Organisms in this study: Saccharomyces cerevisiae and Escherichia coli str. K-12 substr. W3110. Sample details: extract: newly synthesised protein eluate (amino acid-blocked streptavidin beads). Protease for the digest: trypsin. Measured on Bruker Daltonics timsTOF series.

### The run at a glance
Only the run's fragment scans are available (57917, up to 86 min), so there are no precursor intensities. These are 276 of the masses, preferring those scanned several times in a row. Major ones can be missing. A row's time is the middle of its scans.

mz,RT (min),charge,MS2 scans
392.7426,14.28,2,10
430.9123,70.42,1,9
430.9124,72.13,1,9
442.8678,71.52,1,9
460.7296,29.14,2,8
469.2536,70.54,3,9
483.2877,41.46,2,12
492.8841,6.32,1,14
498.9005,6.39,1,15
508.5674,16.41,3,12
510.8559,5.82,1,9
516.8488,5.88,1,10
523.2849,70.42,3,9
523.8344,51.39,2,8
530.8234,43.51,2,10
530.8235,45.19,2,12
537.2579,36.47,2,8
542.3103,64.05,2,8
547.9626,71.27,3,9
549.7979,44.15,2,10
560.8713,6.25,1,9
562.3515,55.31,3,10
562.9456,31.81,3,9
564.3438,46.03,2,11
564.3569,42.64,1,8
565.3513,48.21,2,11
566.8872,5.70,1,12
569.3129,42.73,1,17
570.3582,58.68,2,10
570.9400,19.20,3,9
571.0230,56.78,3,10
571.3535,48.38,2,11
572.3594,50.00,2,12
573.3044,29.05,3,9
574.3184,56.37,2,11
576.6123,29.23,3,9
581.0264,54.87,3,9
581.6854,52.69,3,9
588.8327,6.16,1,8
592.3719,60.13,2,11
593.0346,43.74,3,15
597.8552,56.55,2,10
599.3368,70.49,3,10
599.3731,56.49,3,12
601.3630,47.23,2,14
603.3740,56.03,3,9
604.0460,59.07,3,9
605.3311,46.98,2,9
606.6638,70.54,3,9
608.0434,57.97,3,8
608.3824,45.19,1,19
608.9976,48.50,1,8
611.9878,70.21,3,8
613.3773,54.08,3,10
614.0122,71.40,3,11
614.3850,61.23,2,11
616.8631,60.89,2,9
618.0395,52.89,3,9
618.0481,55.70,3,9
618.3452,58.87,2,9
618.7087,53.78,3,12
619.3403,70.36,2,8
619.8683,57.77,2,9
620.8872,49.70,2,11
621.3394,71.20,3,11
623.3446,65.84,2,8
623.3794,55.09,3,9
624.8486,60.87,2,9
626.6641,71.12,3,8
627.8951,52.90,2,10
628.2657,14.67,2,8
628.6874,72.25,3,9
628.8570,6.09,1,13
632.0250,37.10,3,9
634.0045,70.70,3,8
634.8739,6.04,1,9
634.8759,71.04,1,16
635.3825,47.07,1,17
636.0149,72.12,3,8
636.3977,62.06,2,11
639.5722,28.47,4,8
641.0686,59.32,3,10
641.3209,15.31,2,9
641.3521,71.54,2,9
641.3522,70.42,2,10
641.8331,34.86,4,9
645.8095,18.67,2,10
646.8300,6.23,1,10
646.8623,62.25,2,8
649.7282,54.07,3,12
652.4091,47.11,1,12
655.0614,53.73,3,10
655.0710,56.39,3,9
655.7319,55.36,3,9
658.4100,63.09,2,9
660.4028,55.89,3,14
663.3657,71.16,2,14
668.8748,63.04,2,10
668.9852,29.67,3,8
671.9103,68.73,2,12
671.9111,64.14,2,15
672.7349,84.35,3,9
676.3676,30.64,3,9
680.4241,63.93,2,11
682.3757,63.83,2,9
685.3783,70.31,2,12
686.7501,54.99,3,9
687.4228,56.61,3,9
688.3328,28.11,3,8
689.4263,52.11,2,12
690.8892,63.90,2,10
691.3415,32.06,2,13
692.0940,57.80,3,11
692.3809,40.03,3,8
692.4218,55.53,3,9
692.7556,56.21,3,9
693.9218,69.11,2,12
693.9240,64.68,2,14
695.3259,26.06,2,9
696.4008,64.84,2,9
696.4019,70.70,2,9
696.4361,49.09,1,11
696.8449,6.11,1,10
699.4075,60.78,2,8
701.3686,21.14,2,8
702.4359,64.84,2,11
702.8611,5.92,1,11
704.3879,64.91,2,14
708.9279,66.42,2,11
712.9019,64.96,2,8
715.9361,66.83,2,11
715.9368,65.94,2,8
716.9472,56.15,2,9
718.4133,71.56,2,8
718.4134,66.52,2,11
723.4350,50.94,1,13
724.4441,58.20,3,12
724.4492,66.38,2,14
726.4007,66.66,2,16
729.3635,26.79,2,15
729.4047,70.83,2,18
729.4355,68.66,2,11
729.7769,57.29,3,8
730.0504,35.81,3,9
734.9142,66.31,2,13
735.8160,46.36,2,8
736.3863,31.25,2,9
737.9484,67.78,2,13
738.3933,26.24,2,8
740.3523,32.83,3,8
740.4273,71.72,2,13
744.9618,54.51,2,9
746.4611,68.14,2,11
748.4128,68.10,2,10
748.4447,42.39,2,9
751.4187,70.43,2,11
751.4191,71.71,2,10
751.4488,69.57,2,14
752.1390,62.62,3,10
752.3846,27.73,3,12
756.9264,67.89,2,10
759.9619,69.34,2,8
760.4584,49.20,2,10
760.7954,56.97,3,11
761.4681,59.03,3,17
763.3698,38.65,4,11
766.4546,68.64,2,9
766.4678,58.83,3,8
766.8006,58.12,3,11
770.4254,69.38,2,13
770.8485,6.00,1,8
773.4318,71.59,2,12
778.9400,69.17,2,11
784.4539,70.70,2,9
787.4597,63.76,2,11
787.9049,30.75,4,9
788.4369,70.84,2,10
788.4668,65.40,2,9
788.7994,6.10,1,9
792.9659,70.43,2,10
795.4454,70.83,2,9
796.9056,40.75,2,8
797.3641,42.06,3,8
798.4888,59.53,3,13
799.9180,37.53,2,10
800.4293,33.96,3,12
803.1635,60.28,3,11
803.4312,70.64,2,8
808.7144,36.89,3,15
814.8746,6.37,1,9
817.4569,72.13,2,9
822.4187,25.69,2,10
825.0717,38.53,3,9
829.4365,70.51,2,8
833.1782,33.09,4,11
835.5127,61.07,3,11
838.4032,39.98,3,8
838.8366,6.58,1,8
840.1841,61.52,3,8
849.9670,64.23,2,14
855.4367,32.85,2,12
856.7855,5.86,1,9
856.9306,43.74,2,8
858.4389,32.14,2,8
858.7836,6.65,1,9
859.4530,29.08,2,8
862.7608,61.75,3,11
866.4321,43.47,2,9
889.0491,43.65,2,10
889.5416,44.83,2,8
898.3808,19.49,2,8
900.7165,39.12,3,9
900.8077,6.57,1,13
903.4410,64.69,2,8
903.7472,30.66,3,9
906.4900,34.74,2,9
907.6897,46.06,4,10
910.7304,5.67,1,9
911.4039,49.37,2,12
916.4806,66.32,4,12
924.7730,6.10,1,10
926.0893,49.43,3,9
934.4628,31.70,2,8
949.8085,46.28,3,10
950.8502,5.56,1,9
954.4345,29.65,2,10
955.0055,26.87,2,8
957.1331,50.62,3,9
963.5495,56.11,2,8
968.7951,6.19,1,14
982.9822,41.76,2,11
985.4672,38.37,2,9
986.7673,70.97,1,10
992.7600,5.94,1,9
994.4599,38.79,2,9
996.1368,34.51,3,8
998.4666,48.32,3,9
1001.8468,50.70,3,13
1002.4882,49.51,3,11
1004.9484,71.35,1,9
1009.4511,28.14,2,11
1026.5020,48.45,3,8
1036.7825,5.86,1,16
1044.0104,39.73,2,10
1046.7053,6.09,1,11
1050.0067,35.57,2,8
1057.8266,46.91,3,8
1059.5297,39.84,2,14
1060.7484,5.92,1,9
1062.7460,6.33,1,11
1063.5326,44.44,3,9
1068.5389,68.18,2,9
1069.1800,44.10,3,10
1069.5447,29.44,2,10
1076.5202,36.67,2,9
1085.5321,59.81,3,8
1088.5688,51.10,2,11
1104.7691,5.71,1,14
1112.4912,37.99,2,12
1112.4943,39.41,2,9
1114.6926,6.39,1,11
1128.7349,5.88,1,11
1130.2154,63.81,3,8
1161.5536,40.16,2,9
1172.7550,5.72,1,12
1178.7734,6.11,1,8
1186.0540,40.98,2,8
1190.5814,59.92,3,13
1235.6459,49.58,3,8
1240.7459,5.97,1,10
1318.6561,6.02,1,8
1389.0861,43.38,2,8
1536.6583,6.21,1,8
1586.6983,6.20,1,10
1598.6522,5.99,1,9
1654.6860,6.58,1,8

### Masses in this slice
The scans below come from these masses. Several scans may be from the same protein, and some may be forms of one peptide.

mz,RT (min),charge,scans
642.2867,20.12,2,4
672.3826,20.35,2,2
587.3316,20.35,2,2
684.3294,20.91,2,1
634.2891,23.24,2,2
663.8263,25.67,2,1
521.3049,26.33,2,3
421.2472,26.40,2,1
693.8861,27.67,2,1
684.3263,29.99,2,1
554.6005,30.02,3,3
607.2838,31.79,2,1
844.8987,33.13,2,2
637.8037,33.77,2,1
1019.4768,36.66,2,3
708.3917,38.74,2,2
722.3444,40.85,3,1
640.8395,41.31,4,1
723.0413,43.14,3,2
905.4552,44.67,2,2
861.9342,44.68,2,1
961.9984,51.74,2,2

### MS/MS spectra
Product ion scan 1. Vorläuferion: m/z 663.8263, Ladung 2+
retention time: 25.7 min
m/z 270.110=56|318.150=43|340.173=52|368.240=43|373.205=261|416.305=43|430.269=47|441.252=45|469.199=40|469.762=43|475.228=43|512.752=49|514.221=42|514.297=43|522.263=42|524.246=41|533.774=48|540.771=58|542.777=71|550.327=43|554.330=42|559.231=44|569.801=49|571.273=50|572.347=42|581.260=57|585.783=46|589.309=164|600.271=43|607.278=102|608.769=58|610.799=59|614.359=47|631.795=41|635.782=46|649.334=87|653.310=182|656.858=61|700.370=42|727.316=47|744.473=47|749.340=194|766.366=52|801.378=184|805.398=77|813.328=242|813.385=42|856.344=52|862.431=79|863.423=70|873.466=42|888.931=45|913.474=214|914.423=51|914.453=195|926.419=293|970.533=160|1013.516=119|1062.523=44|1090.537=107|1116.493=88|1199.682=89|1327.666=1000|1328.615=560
Possible identities:
1. IPFLEHDDANR, 75%
Protein: DNA-directed RNA polymerase subunit beta (rpoB, P0A8V4), if the peptide is right
Marked peaks: 475.228 y(4) | 727.316 y(6) | 856.344 y(7) | 1116.493 y(9) | 607.278 y(10) 2+

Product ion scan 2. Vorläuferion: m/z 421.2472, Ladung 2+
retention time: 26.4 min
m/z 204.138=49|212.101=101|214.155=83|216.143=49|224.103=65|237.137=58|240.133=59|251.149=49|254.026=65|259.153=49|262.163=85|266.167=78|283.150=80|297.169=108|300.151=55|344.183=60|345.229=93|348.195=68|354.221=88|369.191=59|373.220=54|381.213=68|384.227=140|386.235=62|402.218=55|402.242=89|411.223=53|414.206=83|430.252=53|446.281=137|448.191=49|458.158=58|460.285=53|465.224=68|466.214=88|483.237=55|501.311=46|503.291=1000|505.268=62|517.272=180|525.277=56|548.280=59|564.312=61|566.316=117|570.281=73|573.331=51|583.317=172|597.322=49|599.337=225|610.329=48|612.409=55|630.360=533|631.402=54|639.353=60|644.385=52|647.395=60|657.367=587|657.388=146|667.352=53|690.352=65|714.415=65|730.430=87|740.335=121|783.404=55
Possible identities:
1. ALGPGGLTR, 55%
Protein: DNA-directed RNA polymerase subunit beta (rpoB, P0A8V4), if the peptide is right
Marked peaks: 446.281 y(4) | 503.291 y(5) | 657.367 y(7) | 583.317 y(6)-NH3 | 639.353 y(7)-H2O | 214.155 a(3) | 212.101 GPG internal

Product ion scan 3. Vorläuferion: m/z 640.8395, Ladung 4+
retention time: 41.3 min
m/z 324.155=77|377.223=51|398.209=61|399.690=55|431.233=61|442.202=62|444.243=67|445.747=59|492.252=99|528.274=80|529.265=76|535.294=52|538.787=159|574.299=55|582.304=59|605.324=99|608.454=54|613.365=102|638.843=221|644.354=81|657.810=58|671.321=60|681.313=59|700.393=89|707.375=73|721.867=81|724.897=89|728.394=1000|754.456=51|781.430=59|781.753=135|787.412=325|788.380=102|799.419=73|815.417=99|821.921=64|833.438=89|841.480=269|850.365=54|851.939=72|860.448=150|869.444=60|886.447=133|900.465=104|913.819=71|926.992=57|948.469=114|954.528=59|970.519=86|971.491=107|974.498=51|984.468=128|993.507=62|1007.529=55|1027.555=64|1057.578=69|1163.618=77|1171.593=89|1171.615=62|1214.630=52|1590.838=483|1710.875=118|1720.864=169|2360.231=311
Possible identities:
1. SLLREEIEGSGILSKDDIIDVMK, 99%
Protein: DNA-directed RNA polymerase subunit beta (rpoB, P0A8V4)
Marked peaks: 377.223 y(3) | 492.252 y(4) | 605.324 y(5) | 833.438 y(7) | 948.469 y(8) | 538.787 y(9) 2+ | 1163.618 y(10) | 582.304 y(10) 2+ | 638.843 y(11) 2+ | 1590.838 y(15) | 860.448 y(16) 2+ | 2360.231 y(21) | 787.412 y(21) 3+ | 728.394 b(6) | 841.480 b(7) | 970.519 b(8) | 1027.555 b(9) | 1171.593 b(11) | 700.393 y(6)-H2O | 815.417 y(7)-H2O | 851.939 y(16)-NH3 2+ | 1171.615 y(21)-H2O 2+ | 1710.875 b(16)-NH3 | 444.243 LSKD internal | 528.274 LREE internal

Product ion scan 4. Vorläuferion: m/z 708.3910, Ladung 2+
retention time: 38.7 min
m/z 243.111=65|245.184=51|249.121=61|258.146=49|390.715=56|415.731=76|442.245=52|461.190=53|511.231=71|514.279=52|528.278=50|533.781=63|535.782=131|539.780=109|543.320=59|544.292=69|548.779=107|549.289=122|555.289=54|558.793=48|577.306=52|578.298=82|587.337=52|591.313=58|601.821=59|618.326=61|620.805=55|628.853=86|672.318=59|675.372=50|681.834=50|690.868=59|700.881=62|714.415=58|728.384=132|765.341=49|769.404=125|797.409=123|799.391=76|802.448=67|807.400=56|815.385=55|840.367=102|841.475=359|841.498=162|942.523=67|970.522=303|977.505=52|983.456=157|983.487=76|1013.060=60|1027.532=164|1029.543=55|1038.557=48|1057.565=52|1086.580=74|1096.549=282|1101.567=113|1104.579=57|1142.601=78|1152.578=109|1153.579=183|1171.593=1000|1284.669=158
Relative to scan 3, the neutral mass is about 1144.56 Da lighter. The peaks in common include that scan's b(6), b(7), b(8), b(9) and b(11).
Possible identities:
1. SLLREEIEGSGIL, 99%
Protein: DNA-directed RNA polymerase subunit beta (rpoB, P0A8V4)
Marked peaks: 245.184 y(2) | 728.384 b(6) | 841.475 b(7) | 970.522 b(8) | 1027.532 b(9) | 514.279 b(9) 2+ | 1171.593 b(11) | 1284.669 b(12) | 1096.549 b(10)-H2O | 548.779 b(10)-H2O 2+ | 1153.579 b(11)-H2O | 577.306 b(11)-H2O 2+ | 942.523 a(8) | 528.278 LREE internal

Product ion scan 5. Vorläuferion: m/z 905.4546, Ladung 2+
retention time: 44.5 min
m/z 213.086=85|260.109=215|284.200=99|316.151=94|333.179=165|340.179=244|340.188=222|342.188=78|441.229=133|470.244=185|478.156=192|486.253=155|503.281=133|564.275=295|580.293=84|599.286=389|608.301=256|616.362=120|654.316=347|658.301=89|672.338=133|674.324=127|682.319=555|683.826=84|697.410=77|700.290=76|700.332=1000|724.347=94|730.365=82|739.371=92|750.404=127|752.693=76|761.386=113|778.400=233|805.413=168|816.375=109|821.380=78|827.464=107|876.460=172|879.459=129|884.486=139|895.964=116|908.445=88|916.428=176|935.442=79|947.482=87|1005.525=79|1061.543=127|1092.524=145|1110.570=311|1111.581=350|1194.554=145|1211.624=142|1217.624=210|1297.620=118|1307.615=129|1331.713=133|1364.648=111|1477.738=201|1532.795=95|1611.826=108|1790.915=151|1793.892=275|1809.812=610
Possible identities:
1. VC(cam)PIETPEGPNIGLINS, 99%
Protein: DNA-directed RNA polymerase subunit beta (rpoB, P0A8V4)
Marked peaks: 333.179 y(3) | 503.281 y(5) | 616.362 y(6) | 827.464 y(8) | 884.486 y(9) | 1110.570 y(11) | 1211.624 y(12) | 260.109 b(2) | 470.244 b(4) | 599.286 b(5) | 700.332 b(6) | 1194.554 b(11) | 1307.615 b(12) | 1364.648 b(13) | 1477.738 b(14) | 316.151 y(3)-NH3 | 486.253 y(5)-NH3 | 1532.795 y(15)-H2O | 682.319 b(6)-H2O | 672.338 a(6) | 340.188 PIE internal | 608.301 PEGPNI internal | 1111.581 y(11) isotope

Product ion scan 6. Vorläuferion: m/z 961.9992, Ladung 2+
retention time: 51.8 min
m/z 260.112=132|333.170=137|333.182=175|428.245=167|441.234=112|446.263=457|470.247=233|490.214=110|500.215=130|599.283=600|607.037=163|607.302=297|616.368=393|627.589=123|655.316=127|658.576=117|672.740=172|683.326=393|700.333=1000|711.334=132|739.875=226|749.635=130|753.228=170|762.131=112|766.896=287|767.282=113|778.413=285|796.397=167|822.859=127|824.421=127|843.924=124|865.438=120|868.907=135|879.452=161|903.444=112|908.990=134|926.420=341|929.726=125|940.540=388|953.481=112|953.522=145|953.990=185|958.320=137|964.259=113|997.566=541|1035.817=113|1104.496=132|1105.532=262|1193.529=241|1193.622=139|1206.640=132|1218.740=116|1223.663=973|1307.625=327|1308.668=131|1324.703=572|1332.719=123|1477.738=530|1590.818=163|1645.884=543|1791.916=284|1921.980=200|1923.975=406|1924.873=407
Compared with scan 5, this peptide measures about 113.09 Da heavier. The peaks in common include scan 5's b(4), b(5), b(6), b(12) and b(14). Shifted by that mass: scan 5's y(3) to 446.263 (y(4) here), y(5) to 616.368 (y(6) here), y(8) to 940.540 (y(9) here), y(9) to 997.566 (y(10) here), y(11) to 1223.663 (y(12) here).
Possible identities:
1. VC(cam)PIETPEGPNIGLINSL, 99%
Protein: DNA-directed RNA polymerase subunit beta (rpoB, P0A8V4)
Marked peaks: 333.182 y(3) | 446.263 y(4) | 616.368 y(6) | 940.540 y(9) | 997.566 y(10) | 1223.663 y(12) | 1324.703 y(13) | 470.247 b(4) | 599.283 b(5) | 700.333 b(6) | 926.420 b(8) | 1307.625 b(12) | 1477.738 b(14) | 1590.818 b(15) | 1791.916 b(17) | 428.245 y(4)-H2O | 1206.640 y(12)-NH3 | 1645.884 y(16)-H2O | 953.481 precursor-NH3 2+ | 441.234 PIET internal | 500.215 C(cam)PIE internal | 953.990 precursor-NH3 2+ isotope

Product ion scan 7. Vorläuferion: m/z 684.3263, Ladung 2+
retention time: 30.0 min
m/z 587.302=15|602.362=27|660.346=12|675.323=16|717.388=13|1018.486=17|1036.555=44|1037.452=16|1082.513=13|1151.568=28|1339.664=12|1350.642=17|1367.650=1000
Possible identities:
1. SEDRYDLSAVGR, 90%
Protein: DNA-directed RNA polymerase subunit beta (rpoB, P0A8V4)
Marked peaks: 602.362 y(6) | 717.388 y(7) | 1036.555 y(9) | 1151.568 y(10) | 1037.452 b(9) | 675.323 precursor-H2O 2+ | 1367.650 precursor

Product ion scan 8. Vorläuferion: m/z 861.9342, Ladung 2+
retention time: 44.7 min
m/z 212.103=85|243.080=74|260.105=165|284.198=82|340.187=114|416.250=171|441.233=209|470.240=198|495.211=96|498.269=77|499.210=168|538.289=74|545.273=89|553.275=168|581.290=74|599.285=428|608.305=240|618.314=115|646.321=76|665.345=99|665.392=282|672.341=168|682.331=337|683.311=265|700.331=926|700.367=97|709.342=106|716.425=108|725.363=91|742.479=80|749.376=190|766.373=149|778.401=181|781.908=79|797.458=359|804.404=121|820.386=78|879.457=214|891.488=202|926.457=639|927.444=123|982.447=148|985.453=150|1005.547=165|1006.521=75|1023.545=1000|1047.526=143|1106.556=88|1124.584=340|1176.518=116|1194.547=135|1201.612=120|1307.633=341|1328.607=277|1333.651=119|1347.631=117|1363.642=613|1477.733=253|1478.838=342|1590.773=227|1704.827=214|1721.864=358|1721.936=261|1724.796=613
Relative to scan 5, this peptide measures about 87.04 Da lighter. Recurring here: that scan's b(2), b(4), b(5), b(6), b(11), b(12) and b(14). Shifted by that mass: that scan's y(5) to 416.250 (y(4) here), y(9) to 797.458 (y(8) here), y(11) to 1023.545 (y(10) here), y(12) to 1124.584 (y(11) here).
Possible identities:
1. VC(cam)PIETPEGPNIGLIN, 99%
Protein: DNA-directed RNA polymerase subunit beta (rpoB, P0A8V4)
Marked peaks: 416.250 y(4) | 797.458 y(8) | 1023.545 y(10) | 1124.584 y(11) | 260.105 b(2) | 470.240 b(4) | 599.285 b(5) | 700.331 b(6) | 1194.547 b(11) | 1307.633 b(12) | 1477.733 b(14) | 1005.547 y(10)-H2O | 1006.521 y(10)-NH3 | 682.331 b(6)-H2O | 1176.518 b(11)-H2O | 1347.631 b(13)-NH3 | 672.341 a(6) | 284.198 IGL internal | 340.187 PIE internal | 441.233 PIET internal | 538.289 PIETP internal | 608.305 PEGPNI internal

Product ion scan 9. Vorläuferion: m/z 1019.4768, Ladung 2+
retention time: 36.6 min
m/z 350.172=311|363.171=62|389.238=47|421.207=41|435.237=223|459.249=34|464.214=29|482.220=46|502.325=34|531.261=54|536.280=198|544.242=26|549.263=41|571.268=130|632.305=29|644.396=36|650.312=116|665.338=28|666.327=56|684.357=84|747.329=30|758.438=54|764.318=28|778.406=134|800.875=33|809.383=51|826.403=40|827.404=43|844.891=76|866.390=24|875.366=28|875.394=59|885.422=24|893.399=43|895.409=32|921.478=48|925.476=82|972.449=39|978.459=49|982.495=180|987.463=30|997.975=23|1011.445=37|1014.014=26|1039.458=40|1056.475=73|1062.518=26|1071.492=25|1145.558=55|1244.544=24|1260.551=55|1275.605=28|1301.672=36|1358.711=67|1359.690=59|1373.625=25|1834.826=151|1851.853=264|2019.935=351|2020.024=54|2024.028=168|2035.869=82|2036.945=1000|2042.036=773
Possible identities:
1. SVYAQTNEYGFLETPYR, 99%
Protein: DNA-directed RNA polymerase subunit beta (rpoB, P0A8V4)
Marked peaks: 435.237 y(3) | 536.280 y(4) | 778.406 y(6) | 925.476 y(7) | 982.495 y(8) | 1145.558 y(9) | 809.383 y(13) 2+ | 844.891 y(14) 2+ | 1851.853 y(15) | 350.172 b(3) | 421.207 b(4) | 549.263 b(5) | 650.312 b(6) | 893.399 b(8) | 1056.475 b(9) | 1260.551 b(11) | 1373.625 b(12) | 800.875 y(13)-NH3 2+ | 1834.826 y(15)-NH3 | 531.261 b(5)-H2O | 632.305 b(6)-H2O | 747.329 b(7)-NH3 | 875.394 b(8)-H2O | 464.214 YAQT internal

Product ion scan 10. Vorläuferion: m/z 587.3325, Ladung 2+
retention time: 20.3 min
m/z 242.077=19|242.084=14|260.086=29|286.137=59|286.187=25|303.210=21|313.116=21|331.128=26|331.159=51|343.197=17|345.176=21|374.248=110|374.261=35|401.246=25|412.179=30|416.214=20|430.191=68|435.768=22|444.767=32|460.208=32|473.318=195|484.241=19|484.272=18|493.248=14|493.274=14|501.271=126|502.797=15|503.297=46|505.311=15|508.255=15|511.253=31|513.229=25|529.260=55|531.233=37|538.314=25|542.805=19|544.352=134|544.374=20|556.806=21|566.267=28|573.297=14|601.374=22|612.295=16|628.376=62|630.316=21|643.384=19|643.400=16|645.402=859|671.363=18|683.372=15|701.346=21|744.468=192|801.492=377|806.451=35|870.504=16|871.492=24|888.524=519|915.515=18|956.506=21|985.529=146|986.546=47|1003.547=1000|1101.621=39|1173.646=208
Possible identities:
1. AVDSGVTAVAKR, 99%
Protein: DNA-directed RNA polymerase subunit beta (rpoB, P0A8V4)
Marked peaks: 303.210 y(2) | 374.248 y(3) | 473.318 y(4) | 544.352 y(5) | 645.402 y(6) | 744.468 y(7) | 801.492 y(8) | 401.246 y(8) 2+ | 888.524 y(9) | 444.767 y(9) 2+ | 1003.547 y(10) | 286.137 b(3) | 430.191 b(5) | 529.260 b(6) | 630.316 b(7) | 701.346 b(8) | 286.187 y(2)-NH3 | 628.376 y(6)-NH3 | 870.504 y(9)-H2O | 871.492 y(9)-NH3 | 435.768 y(9)-H2O 2+ | 985.529 y(10)-H2O | 493.274 y(10)-H2O 2+ | 542.805 y(11)-H2O 2+ | 412.179 b(5)-H2O | 511.253 b(6)-H2O | 612.295 b(7)-H2O | 1173.646 precursor | 242.077 DSG-H2O internal | 260.086 DSG internal | 343.197 TAVA internal | 345.176 SGVT internal

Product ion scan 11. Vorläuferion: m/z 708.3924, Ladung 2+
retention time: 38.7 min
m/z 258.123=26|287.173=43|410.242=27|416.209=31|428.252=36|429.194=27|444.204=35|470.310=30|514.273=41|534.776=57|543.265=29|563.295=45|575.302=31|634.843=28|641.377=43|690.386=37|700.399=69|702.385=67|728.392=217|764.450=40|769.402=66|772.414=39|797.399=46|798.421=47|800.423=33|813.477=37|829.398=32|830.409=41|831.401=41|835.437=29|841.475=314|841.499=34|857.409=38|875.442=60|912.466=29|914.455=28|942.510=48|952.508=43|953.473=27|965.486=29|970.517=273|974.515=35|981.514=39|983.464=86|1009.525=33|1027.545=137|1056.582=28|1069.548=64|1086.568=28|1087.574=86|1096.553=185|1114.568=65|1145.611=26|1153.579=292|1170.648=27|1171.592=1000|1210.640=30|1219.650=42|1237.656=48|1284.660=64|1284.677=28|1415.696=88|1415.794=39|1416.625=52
The same precursor as scan 4 and at about the same time. Shared peaks include scan 4's b(6), b(7), b(8), b(9), b(9) 2+, b(11) and b(12).
Possible identities:
1. SLLREEIEGSGIL, 99%
Protein: DNA-directed RNA polymerase subunit beta (rpoB, P0A8V4)
Marked peaks: 575.302 y(6) | 470.310 b(4) | 728.392 b(6) | 841.475 b(7) | 970.517 b(8) | 1027.545 b(9) | 514.273 b(9) 2+ | 1114.568 b(10) | 1171.592 b(11) | 1284.677 b(12) | 428.252 y(5)-H2O | 952.508 b(8)-H2O | 1009.525 b(9)-H2O | 1096.553 b(10)-H2O | 1153.579 b(11)-H2O | 700.399 a(6) | 813.477 a(7) | 1086.568 a(10) | 429.194 EIEG internal

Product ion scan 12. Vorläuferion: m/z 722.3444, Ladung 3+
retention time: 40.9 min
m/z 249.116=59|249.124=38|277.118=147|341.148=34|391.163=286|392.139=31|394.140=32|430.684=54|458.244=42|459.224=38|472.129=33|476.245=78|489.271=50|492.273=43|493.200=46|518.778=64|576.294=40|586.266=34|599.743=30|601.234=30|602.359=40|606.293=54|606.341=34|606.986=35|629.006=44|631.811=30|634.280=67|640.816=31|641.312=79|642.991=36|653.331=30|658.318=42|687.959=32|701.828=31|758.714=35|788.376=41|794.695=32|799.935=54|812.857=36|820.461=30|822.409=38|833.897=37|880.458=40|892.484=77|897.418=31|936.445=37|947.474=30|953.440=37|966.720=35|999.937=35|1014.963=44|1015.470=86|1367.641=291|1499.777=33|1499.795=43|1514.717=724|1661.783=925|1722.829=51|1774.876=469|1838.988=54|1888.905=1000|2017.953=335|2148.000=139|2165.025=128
Possible identities:
1. FENLFFSEDRYDLSAVGR, 99%
Protein: DNA-directed RNA polymerase subunit beta (rpoB, P0A8V4)
Marked peaks: 489.271 y(5) | 602.359 y(6) | 880.458 y(8) | 518.778 y(9) 2+ | 576.294 y(10) 2+ | 640.816 y(11) 2+ | 1367.641 y(12) | 1514.717 y(13) | 1661.783 y(14) | 1774.876 y(15) | 1888.905 y(16) | 2017.953 y(17) | 277.118 b(2) | 391.163 b(3) | 631.811 y(11)-H2O 2+ | 822.409 y(14)-H2O 2+ | 936.445 y(16)-NH3 2+ | 634.280 b(5)-NH3 | 249.124 a(2) | 2165.025 precursor

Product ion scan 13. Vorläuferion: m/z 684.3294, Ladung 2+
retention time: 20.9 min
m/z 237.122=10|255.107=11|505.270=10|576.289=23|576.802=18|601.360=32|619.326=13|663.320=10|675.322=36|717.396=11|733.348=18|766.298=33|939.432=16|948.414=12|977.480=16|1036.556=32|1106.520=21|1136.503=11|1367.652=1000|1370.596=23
Possible identities:
1. SEDRYDLSAVGR, 90%
Protein: DNA-directed RNA polymerase subunit beta (rpoB, P0A8V4)
Marked peaks: 717.396 y(7) | 1036.556 y(9) | 576.289 y(10) 2+ | 766.298 b(6) | 1136.503 b(10) | 948.414 b(8)-H2O | 675.322 precursor-H2O 2+ | 1367.652 precursor

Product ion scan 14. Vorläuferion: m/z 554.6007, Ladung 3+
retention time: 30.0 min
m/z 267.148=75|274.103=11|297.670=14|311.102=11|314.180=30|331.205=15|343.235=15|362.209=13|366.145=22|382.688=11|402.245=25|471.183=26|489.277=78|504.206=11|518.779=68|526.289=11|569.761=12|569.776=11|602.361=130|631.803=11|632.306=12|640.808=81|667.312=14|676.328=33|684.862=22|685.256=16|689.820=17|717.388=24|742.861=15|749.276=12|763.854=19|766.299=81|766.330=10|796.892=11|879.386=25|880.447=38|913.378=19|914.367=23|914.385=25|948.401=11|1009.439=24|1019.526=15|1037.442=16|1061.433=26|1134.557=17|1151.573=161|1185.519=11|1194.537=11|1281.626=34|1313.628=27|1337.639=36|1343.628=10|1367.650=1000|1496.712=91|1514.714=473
Compared with scan 7, this peptide measures about 294.14 Da heavier. Shared peaks include that scan's y(6), y(7) and y(10).
Possible identities:
1. FFSEDRYDLSAVGR, 99%
Protein: DNA-directed RNA polymerase subunit beta (rpoB, P0A8V4)
Marked peaks: 331.205 y(3) | 402.245 y(4) | 489.277 y(5) | 602.361 y(6) | 717.388 y(7) | 880.447 y(8) | 518.779 y(9) 2+ | 1151.573 y(10) | 640.808 y(11) 2+ | 1367.650 y(12) | 1514.714 y(13) | 314.180 y(3)-NH3 | 1019.526 y(9)-NH3 | 1134.557 y(10)-NH3 | 631.803 y(11)-H2O 2+ | 632.306 y(11)-NH3 2+ | 1496.712 y(13)-H2O | 267.148 a(2)

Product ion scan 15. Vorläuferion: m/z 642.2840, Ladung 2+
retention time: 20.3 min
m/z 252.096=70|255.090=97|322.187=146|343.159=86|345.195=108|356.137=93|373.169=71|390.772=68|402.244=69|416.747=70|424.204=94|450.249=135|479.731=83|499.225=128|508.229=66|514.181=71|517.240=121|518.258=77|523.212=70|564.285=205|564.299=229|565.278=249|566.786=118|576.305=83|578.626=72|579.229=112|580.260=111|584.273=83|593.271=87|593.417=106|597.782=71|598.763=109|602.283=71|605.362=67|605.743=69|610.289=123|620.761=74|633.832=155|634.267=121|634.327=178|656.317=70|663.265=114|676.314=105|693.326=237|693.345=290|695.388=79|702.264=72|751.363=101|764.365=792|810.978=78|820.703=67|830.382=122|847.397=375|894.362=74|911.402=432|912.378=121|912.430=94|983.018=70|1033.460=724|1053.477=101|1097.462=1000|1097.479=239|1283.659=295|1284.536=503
Possible identities:
1. SVGEM(ox)AENQFR, 99%
Protein: DNA-directed RNA polymerase subunit beta (rpoB, P0A8V4)
Marked peaks: 322.187 y(2) | 450.249 y(3) | 564.285 y(4) | 693.326 y(5) | 764.365 y(6) | 911.402 y(7) | 1097.462 y(9) | 598.763 y(10) 2+ | 373.169 b(4) | 847.397 y(7)-CH4SO | 894.362 y(7)-NH3 | 1033.460 y(9)-CH4SO | 702.264 b(7)-H2O | 610.289 precursor-CH4SO 2+

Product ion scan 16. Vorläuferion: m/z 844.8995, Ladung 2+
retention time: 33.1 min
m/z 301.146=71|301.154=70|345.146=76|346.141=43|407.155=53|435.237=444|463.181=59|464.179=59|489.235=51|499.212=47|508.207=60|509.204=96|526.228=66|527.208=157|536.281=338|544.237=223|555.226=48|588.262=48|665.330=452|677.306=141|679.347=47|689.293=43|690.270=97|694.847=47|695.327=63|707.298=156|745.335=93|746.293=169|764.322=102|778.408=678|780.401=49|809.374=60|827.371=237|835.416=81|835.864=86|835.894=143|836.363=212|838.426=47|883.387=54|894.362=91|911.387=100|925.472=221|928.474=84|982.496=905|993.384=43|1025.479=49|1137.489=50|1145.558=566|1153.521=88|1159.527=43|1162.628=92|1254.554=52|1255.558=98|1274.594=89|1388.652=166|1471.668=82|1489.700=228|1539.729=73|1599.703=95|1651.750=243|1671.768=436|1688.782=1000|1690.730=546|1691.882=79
Relative to scan 9, the neutral mass is about 349.15 Da lighter. The peaks in common include that scan's y(3), y(4), y(6), y(7), y(8), y(9) and y(13) 2+. Moved by the same mass: that scan's b(6) to 301.154 (b(3) here), b(8) to 544.237 (b(5) here), b(11) to 911.387 (b(8) here).
Possible identities:
1. AQTNEYGFLETPYR, 99%
Protein: DNA-directed RNA polymerase subunit beta (rpoB, P0A8V4)
Marked peaks: 435.237 y(3) | 536.281 y(4) | 665.330 y(5) | 778.408 y(6) | 925.472 y(7) | 982.496 y(8) | 1145.558 y(9) | 1274.594 y(10) | 1388.652 y(11) | 1489.700 y(12) | 809.374 y(13) 2+ | 301.154 b(3) | 544.237 b(5) | 707.298 b(6) | 764.322 b(7) | 911.387 b(8) | 1153.521 b(10) | 1254.554 b(11) | 1471.668 y(12)-H2O | 526.228 b(5)-H2O | 527.208 b(5)-NH3 | 689.293 b(6)-H2O | 690.270 b(6)-NH3 | 894.362 b(8)-NH3 | 883.387 a(8) | 835.894 precursor-H2O 2+ | 1688.782 precursor | 407.155 NEY internal | 464.179 NEYG internal | 508.207 TNEY internal

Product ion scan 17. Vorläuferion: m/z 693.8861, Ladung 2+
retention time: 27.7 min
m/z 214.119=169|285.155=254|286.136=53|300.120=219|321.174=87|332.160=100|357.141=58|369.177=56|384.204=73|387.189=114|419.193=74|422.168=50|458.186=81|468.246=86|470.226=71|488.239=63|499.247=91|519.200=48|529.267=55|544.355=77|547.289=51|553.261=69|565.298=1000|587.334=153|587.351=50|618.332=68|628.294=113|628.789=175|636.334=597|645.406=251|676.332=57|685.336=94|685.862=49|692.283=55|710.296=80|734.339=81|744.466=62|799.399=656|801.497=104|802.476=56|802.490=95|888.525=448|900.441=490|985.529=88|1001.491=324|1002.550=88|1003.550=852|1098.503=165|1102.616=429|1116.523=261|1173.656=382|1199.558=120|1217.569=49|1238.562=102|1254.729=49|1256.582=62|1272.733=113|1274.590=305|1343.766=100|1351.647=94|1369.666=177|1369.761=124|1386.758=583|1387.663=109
Against scan 10, the neutral mass is about 213.11 Da heavier. Recurring here: scan 10's y(5), y(6), y(7), y(8), y(9) and y(10). Shifted by that mass: that scan's b(3) to 499.247 (b(5) here).
Possible identities:
1. (carb)-AVAVDSGVTAVAKR, 80%
Protein: DNA-directed RNA polymerase subunit beta (rpoB, P0A8V4), if the peptide is right
Marked peaks: 544.355 y(5) | 645.406 y(6) | 744.466 y(7) | 801.497 y(8) | 888.525 y(9) | 1003.550 y(10) | 1102.616 y(11) | 1173.656 y(12) | 587.334 y(12) 2+ | 1272.733 y(13) | 214.119 b(2) | 285.155 b(3) | 499.247 b(5) | 985.529 y(10)-H2O | 1254.729 y(13)-H2O

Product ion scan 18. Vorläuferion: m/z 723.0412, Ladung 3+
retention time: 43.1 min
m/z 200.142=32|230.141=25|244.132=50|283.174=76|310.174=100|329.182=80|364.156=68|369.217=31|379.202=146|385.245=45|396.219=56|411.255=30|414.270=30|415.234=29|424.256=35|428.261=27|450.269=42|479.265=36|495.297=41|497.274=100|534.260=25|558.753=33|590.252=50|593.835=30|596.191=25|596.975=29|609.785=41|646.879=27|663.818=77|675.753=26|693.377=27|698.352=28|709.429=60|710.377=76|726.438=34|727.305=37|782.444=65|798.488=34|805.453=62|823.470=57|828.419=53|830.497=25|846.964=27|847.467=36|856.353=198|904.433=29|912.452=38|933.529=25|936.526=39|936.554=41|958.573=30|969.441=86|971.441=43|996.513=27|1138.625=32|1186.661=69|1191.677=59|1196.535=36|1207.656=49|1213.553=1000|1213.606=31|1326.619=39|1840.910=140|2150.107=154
Possible identities:
1. QVVSVGASLIPFLEHDDANR, 90%
Protein: DNA-directed RNA polymerase subunit beta (rpoB, P0A8V4)
Marked peaks: 590.252 y(5) | 727.305 y(6) | 364.156 y(6) 2+ | 856.353 y(7) | 969.441 y(8) | 558.753 y(9) 2+ | 1213.553 y(10) | 1326.619 y(11) | 663.818 y(11) 2+ | 1840.910 y(17) | 846.964 b(16) 2+ | 1196.535 y(10)-NH3 | 912.452 y(17)-NH3 2+ | 310.174 b(3)-NH3 | 396.219 b(4)-H2O | 495.297 b(5)-H2O | 710.377 b(8)-H2O | 823.470 b(9)-H2O | 936.554 b(10)-H2O | 200.142 a(2) | 329.182 GASL internal | 385.245 VVSV internal | 411.255 SLIP internal | 847.467 b(16) 2+ isotope

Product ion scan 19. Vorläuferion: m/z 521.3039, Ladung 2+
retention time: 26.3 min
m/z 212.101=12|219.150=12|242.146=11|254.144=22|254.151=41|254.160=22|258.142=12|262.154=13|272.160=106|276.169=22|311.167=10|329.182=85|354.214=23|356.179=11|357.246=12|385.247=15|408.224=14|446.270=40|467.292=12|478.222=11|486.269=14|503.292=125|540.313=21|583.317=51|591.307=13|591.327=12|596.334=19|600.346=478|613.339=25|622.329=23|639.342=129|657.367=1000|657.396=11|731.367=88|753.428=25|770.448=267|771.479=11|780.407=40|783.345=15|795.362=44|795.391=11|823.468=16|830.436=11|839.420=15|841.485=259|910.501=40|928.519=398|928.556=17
Possible identities:
1. ISALGPGGLTR, 99%
Protein: DNA-directed RNA polymerase subunit beta (rpoB, P0A8V4)
Marked peaks: 276.169 y(2) | 446.270 y(4) | 503.292 y(5) | 600.346 y(6) | 657.367 y(7) | 329.182 y(7) 2+ | 770.448 y(8) | 841.485 y(9) | 928.519 y(10) | 272.160 b(3) | 385.247 b(4) | 596.334 b(7) | 486.269 y(5)-NH3 | 583.317 y(6)-NH3 | 753.428 y(8)-NH3 | 823.468 y(9)-H2O | 910.501 y(10)-H2O | 254.151 b(3)-H2O | 357.246 a(4) | 212.101 GPG internal

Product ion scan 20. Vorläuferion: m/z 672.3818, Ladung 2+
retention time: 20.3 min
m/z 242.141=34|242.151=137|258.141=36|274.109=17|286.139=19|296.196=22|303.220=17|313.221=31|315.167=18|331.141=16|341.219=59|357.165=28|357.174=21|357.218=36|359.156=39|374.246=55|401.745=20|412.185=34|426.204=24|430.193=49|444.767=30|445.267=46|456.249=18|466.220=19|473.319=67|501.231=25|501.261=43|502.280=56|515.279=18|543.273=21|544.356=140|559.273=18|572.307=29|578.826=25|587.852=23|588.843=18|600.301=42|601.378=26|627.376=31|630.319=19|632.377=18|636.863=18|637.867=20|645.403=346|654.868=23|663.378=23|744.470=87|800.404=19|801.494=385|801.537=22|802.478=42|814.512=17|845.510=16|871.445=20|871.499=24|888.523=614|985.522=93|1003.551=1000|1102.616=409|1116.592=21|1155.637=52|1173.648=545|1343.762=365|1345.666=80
Relative to scan 10, this peptide measures about 170.10 Da heavier. Recurring here: scan 10's y(4), y(5), y(6), y(7), y(8), y(9), y(9) 2+ and y(10). Moved by the same mass: that scan's b(5) to 600.301 (b(7) here), b(7) to 800.404 (b(9) here), b(8) to 871.445 (b(10) here).
Possible identities:
1. AVAVDSGVTAVAKR, 99%
Protein: DNA-directed RNA polymerase subunit beta (rpoB, P0A8V4)
Marked peaks: 303.220 y(2) | 374.246 y(3) | 473.319 y(4) | 544.356 y(5) | 645.403 y(6) | 744.470 y(7) | 801.494 y(8) | 888.523 y(9) | 444.767 y(9) 2+ | 1003.551 y(10) | 502.280 y(10) 2+ | 1102.616 y(11) | 1173.648 y(12) | 636.863 y(13) 2+ | 242.151 b(3) | 341.219 b(4) | 456.249 b(5) | 543.273 b(6) | 600.301 b(7) | 800.404 b(9) | 871.445 b(10) | 357.218 y(3)-NH3 | 871.499 y(9)-NH3 | 1155.637 y(12)-H2O | 578.826 y(12)-NH3 2+ | 313.221 a(4) | 515.279 a(6) | 663.378 precursor-H2O 2+ | 1343.762 precursor | 286.139 AVD internal | 359.156 VDSG internal

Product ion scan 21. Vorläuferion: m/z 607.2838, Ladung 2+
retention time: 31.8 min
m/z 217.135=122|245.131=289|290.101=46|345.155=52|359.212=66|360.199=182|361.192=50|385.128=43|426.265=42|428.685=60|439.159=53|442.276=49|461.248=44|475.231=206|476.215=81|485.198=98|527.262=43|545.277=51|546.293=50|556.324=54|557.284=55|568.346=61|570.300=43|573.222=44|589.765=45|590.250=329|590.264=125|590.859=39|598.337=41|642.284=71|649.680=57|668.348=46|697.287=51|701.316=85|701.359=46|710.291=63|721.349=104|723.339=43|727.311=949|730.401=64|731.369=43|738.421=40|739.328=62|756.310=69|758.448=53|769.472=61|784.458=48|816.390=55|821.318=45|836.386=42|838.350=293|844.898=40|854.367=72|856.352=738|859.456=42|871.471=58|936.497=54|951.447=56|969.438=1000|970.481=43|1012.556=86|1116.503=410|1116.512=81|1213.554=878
Relative to scan 18, the neutral mass is about 953.55 Da lighter. The peaks in common include that scan's y(5), y(6), y(7) and y(8).
Possible identities:
1. PFLEHDDANR, 99%
Protein: DNA-directed RNA polymerase subunit beta (rpoB, P0A8V4)
Marked peaks: 360.199 y(3) | 475.231 y(4) | 590.250 y(5) | 727.311 y(6) | 856.352 y(7) | 428.685 y(7) 2+ | 969.438 y(8) | 1116.503 y(9) | 245.131 b(2) | 739.328 b(6) | 854.367 b(7) | 573.222 y(5)-NH3 | 710.291 y(6)-NH3 | 838.350 y(7)-H2O | 476.215 y(8)-H2O 2+ | 217.135 a(2) | 1213.554 precursor | 439.159 HDDA internal | 527.262 FLEH internal

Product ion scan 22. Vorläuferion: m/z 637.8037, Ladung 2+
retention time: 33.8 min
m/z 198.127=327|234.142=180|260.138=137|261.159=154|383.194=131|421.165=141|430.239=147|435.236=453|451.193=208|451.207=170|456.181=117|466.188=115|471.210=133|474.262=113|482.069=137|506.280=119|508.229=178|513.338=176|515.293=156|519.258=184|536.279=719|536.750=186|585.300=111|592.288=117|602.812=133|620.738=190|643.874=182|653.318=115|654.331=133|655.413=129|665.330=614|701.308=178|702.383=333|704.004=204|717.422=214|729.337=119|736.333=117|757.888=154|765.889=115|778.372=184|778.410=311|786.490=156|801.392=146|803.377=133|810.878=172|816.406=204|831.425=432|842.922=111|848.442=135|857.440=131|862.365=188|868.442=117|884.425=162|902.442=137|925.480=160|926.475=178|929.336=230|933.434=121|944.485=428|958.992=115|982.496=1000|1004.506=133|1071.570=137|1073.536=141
Relative to scan 16, the neutral mass is about 414.19 Da lighter. The peaks in common include scan 16's y(3), y(4), y(5), y(6), y(7) and y(8).
Possible identities:
1. EYGFLETPYR, 99%
Protein: DNA-directed RNA polymerase subunit beta (rpoB, P0A8V4)
Marked peaks: 435.236 y(3) | 536.279 y(4) | 665.330 y(5) | 778.410 y(6) | 925.480 y(7) | 982.496 y(8) | 519.258 y(4)-NH3 | 592.288 b(5)-H2O

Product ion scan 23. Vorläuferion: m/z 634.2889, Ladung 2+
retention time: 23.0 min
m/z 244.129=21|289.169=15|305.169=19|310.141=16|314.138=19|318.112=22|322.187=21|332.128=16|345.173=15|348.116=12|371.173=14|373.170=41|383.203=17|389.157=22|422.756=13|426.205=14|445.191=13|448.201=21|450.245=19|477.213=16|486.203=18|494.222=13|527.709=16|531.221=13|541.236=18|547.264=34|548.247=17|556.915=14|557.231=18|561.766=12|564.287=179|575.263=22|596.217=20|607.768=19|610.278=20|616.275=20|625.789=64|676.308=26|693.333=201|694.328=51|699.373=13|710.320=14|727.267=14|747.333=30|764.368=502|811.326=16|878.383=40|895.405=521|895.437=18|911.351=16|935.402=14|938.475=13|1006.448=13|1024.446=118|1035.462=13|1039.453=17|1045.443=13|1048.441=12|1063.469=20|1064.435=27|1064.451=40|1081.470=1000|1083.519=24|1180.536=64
Relative to scan 15, the neutral mass is about 15.99 Da lighter. Recurring here: that scan's b(4), y(2), y(3), y(4), y(5) and y(6). Shifted by that mass: scan 15's y(7) to 895.405, y(9) to 1081.470.
Possible identities:
1. SVGEMAENQFR, 99%
Protein: DNA-directed RNA polymerase subunit beta (rpoB, P0A8V4)
Marked peaks: 322.187 y(2) | 450.245 y(3) | 564.287 y(4) | 693.333 y(5) | 764.368 y(6) | 895.405 y(7) | 1024.446 y(8) | 1081.470 y(9) | 541.236 y(9) 2+ | 1180.536 y(10) | 244.129 b(3) | 373.170 b(4) | 547.264 y(4)-NH3 | 676.308 y(5)-NH3 | 747.333 y(6)-NH3 | 878.383 y(7)-NH3 | 1064.451 y(9)-NH3 | 486.203 b(5)-H2O | 557.231 b(6)-H2O | 345.173 a(4) | 318.112 GEM internal | 332.128 EMA internal

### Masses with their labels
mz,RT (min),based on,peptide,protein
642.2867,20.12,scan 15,SVGEM(ox)AENQFR,rpoB
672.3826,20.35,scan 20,AVAVDSGVTAVAKR,rpoB
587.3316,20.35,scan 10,AVDSGVTAVAKR,rpoB
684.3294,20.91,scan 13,SEDRYDLSAVGR,rpoB
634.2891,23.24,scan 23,SVGEMAENQFR,rpoB
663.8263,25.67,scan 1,IPFLEHDDANR (uncertain),"rpoB, if the peptide is right"
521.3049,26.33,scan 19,ISALGPGGLTR,rpoB
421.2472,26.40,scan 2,ALGPGGLTR (uncertain),"rpoB, if the peptide is right"
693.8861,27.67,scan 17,(carb)-AVAVDSGVTAVAKR (uncertain),"rpoB, if the peptide is right"
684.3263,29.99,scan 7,SEDRYDLSAVGR,rpoB
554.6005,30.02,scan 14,FFSEDRYDLSAVGR,rpoB
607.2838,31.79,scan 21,PFLEHDDANR,rpoB
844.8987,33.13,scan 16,AQTNEYGFLETPYR,rpoB
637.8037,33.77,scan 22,EYGFLETPYR,rpoB
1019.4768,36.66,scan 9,SVYAQTNEYGFLETPYR,rpoB
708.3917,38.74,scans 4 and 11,SLLREEIEGSGIL,rpoB
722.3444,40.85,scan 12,FENLFFSEDRYDLSAVGR,rpoB
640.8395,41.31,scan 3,SLLREEIEGSGILSKDDIIDVMK,rpoB
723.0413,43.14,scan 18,QVVSVGASLIPFLEHDDANR,rpoB
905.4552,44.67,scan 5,VC(cam)PIETPEGPNIGLINS,rpoB
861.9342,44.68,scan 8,VC(cam)PIETPEGPNIGLIN,rpoB
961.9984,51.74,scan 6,VC(cam)PIETPEGPNIGLINSL,rpoB

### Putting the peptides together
- Scans 3, 4, 5, 6, 7, 8, 9, 10, 11, 12, 13, 14, 15, 16, 18, 19, 20, 21, 22 and 23: 17 peptides of DNA-directed RNA polymerase subunit beta (rpoB, P0A8V4). These scans cover residues 385-402, 408-430, 455-465, 530-540, 558-592, 659-678 and 707-720 of its 1342 residues. Scans 1, 2 and 17 may belong here too.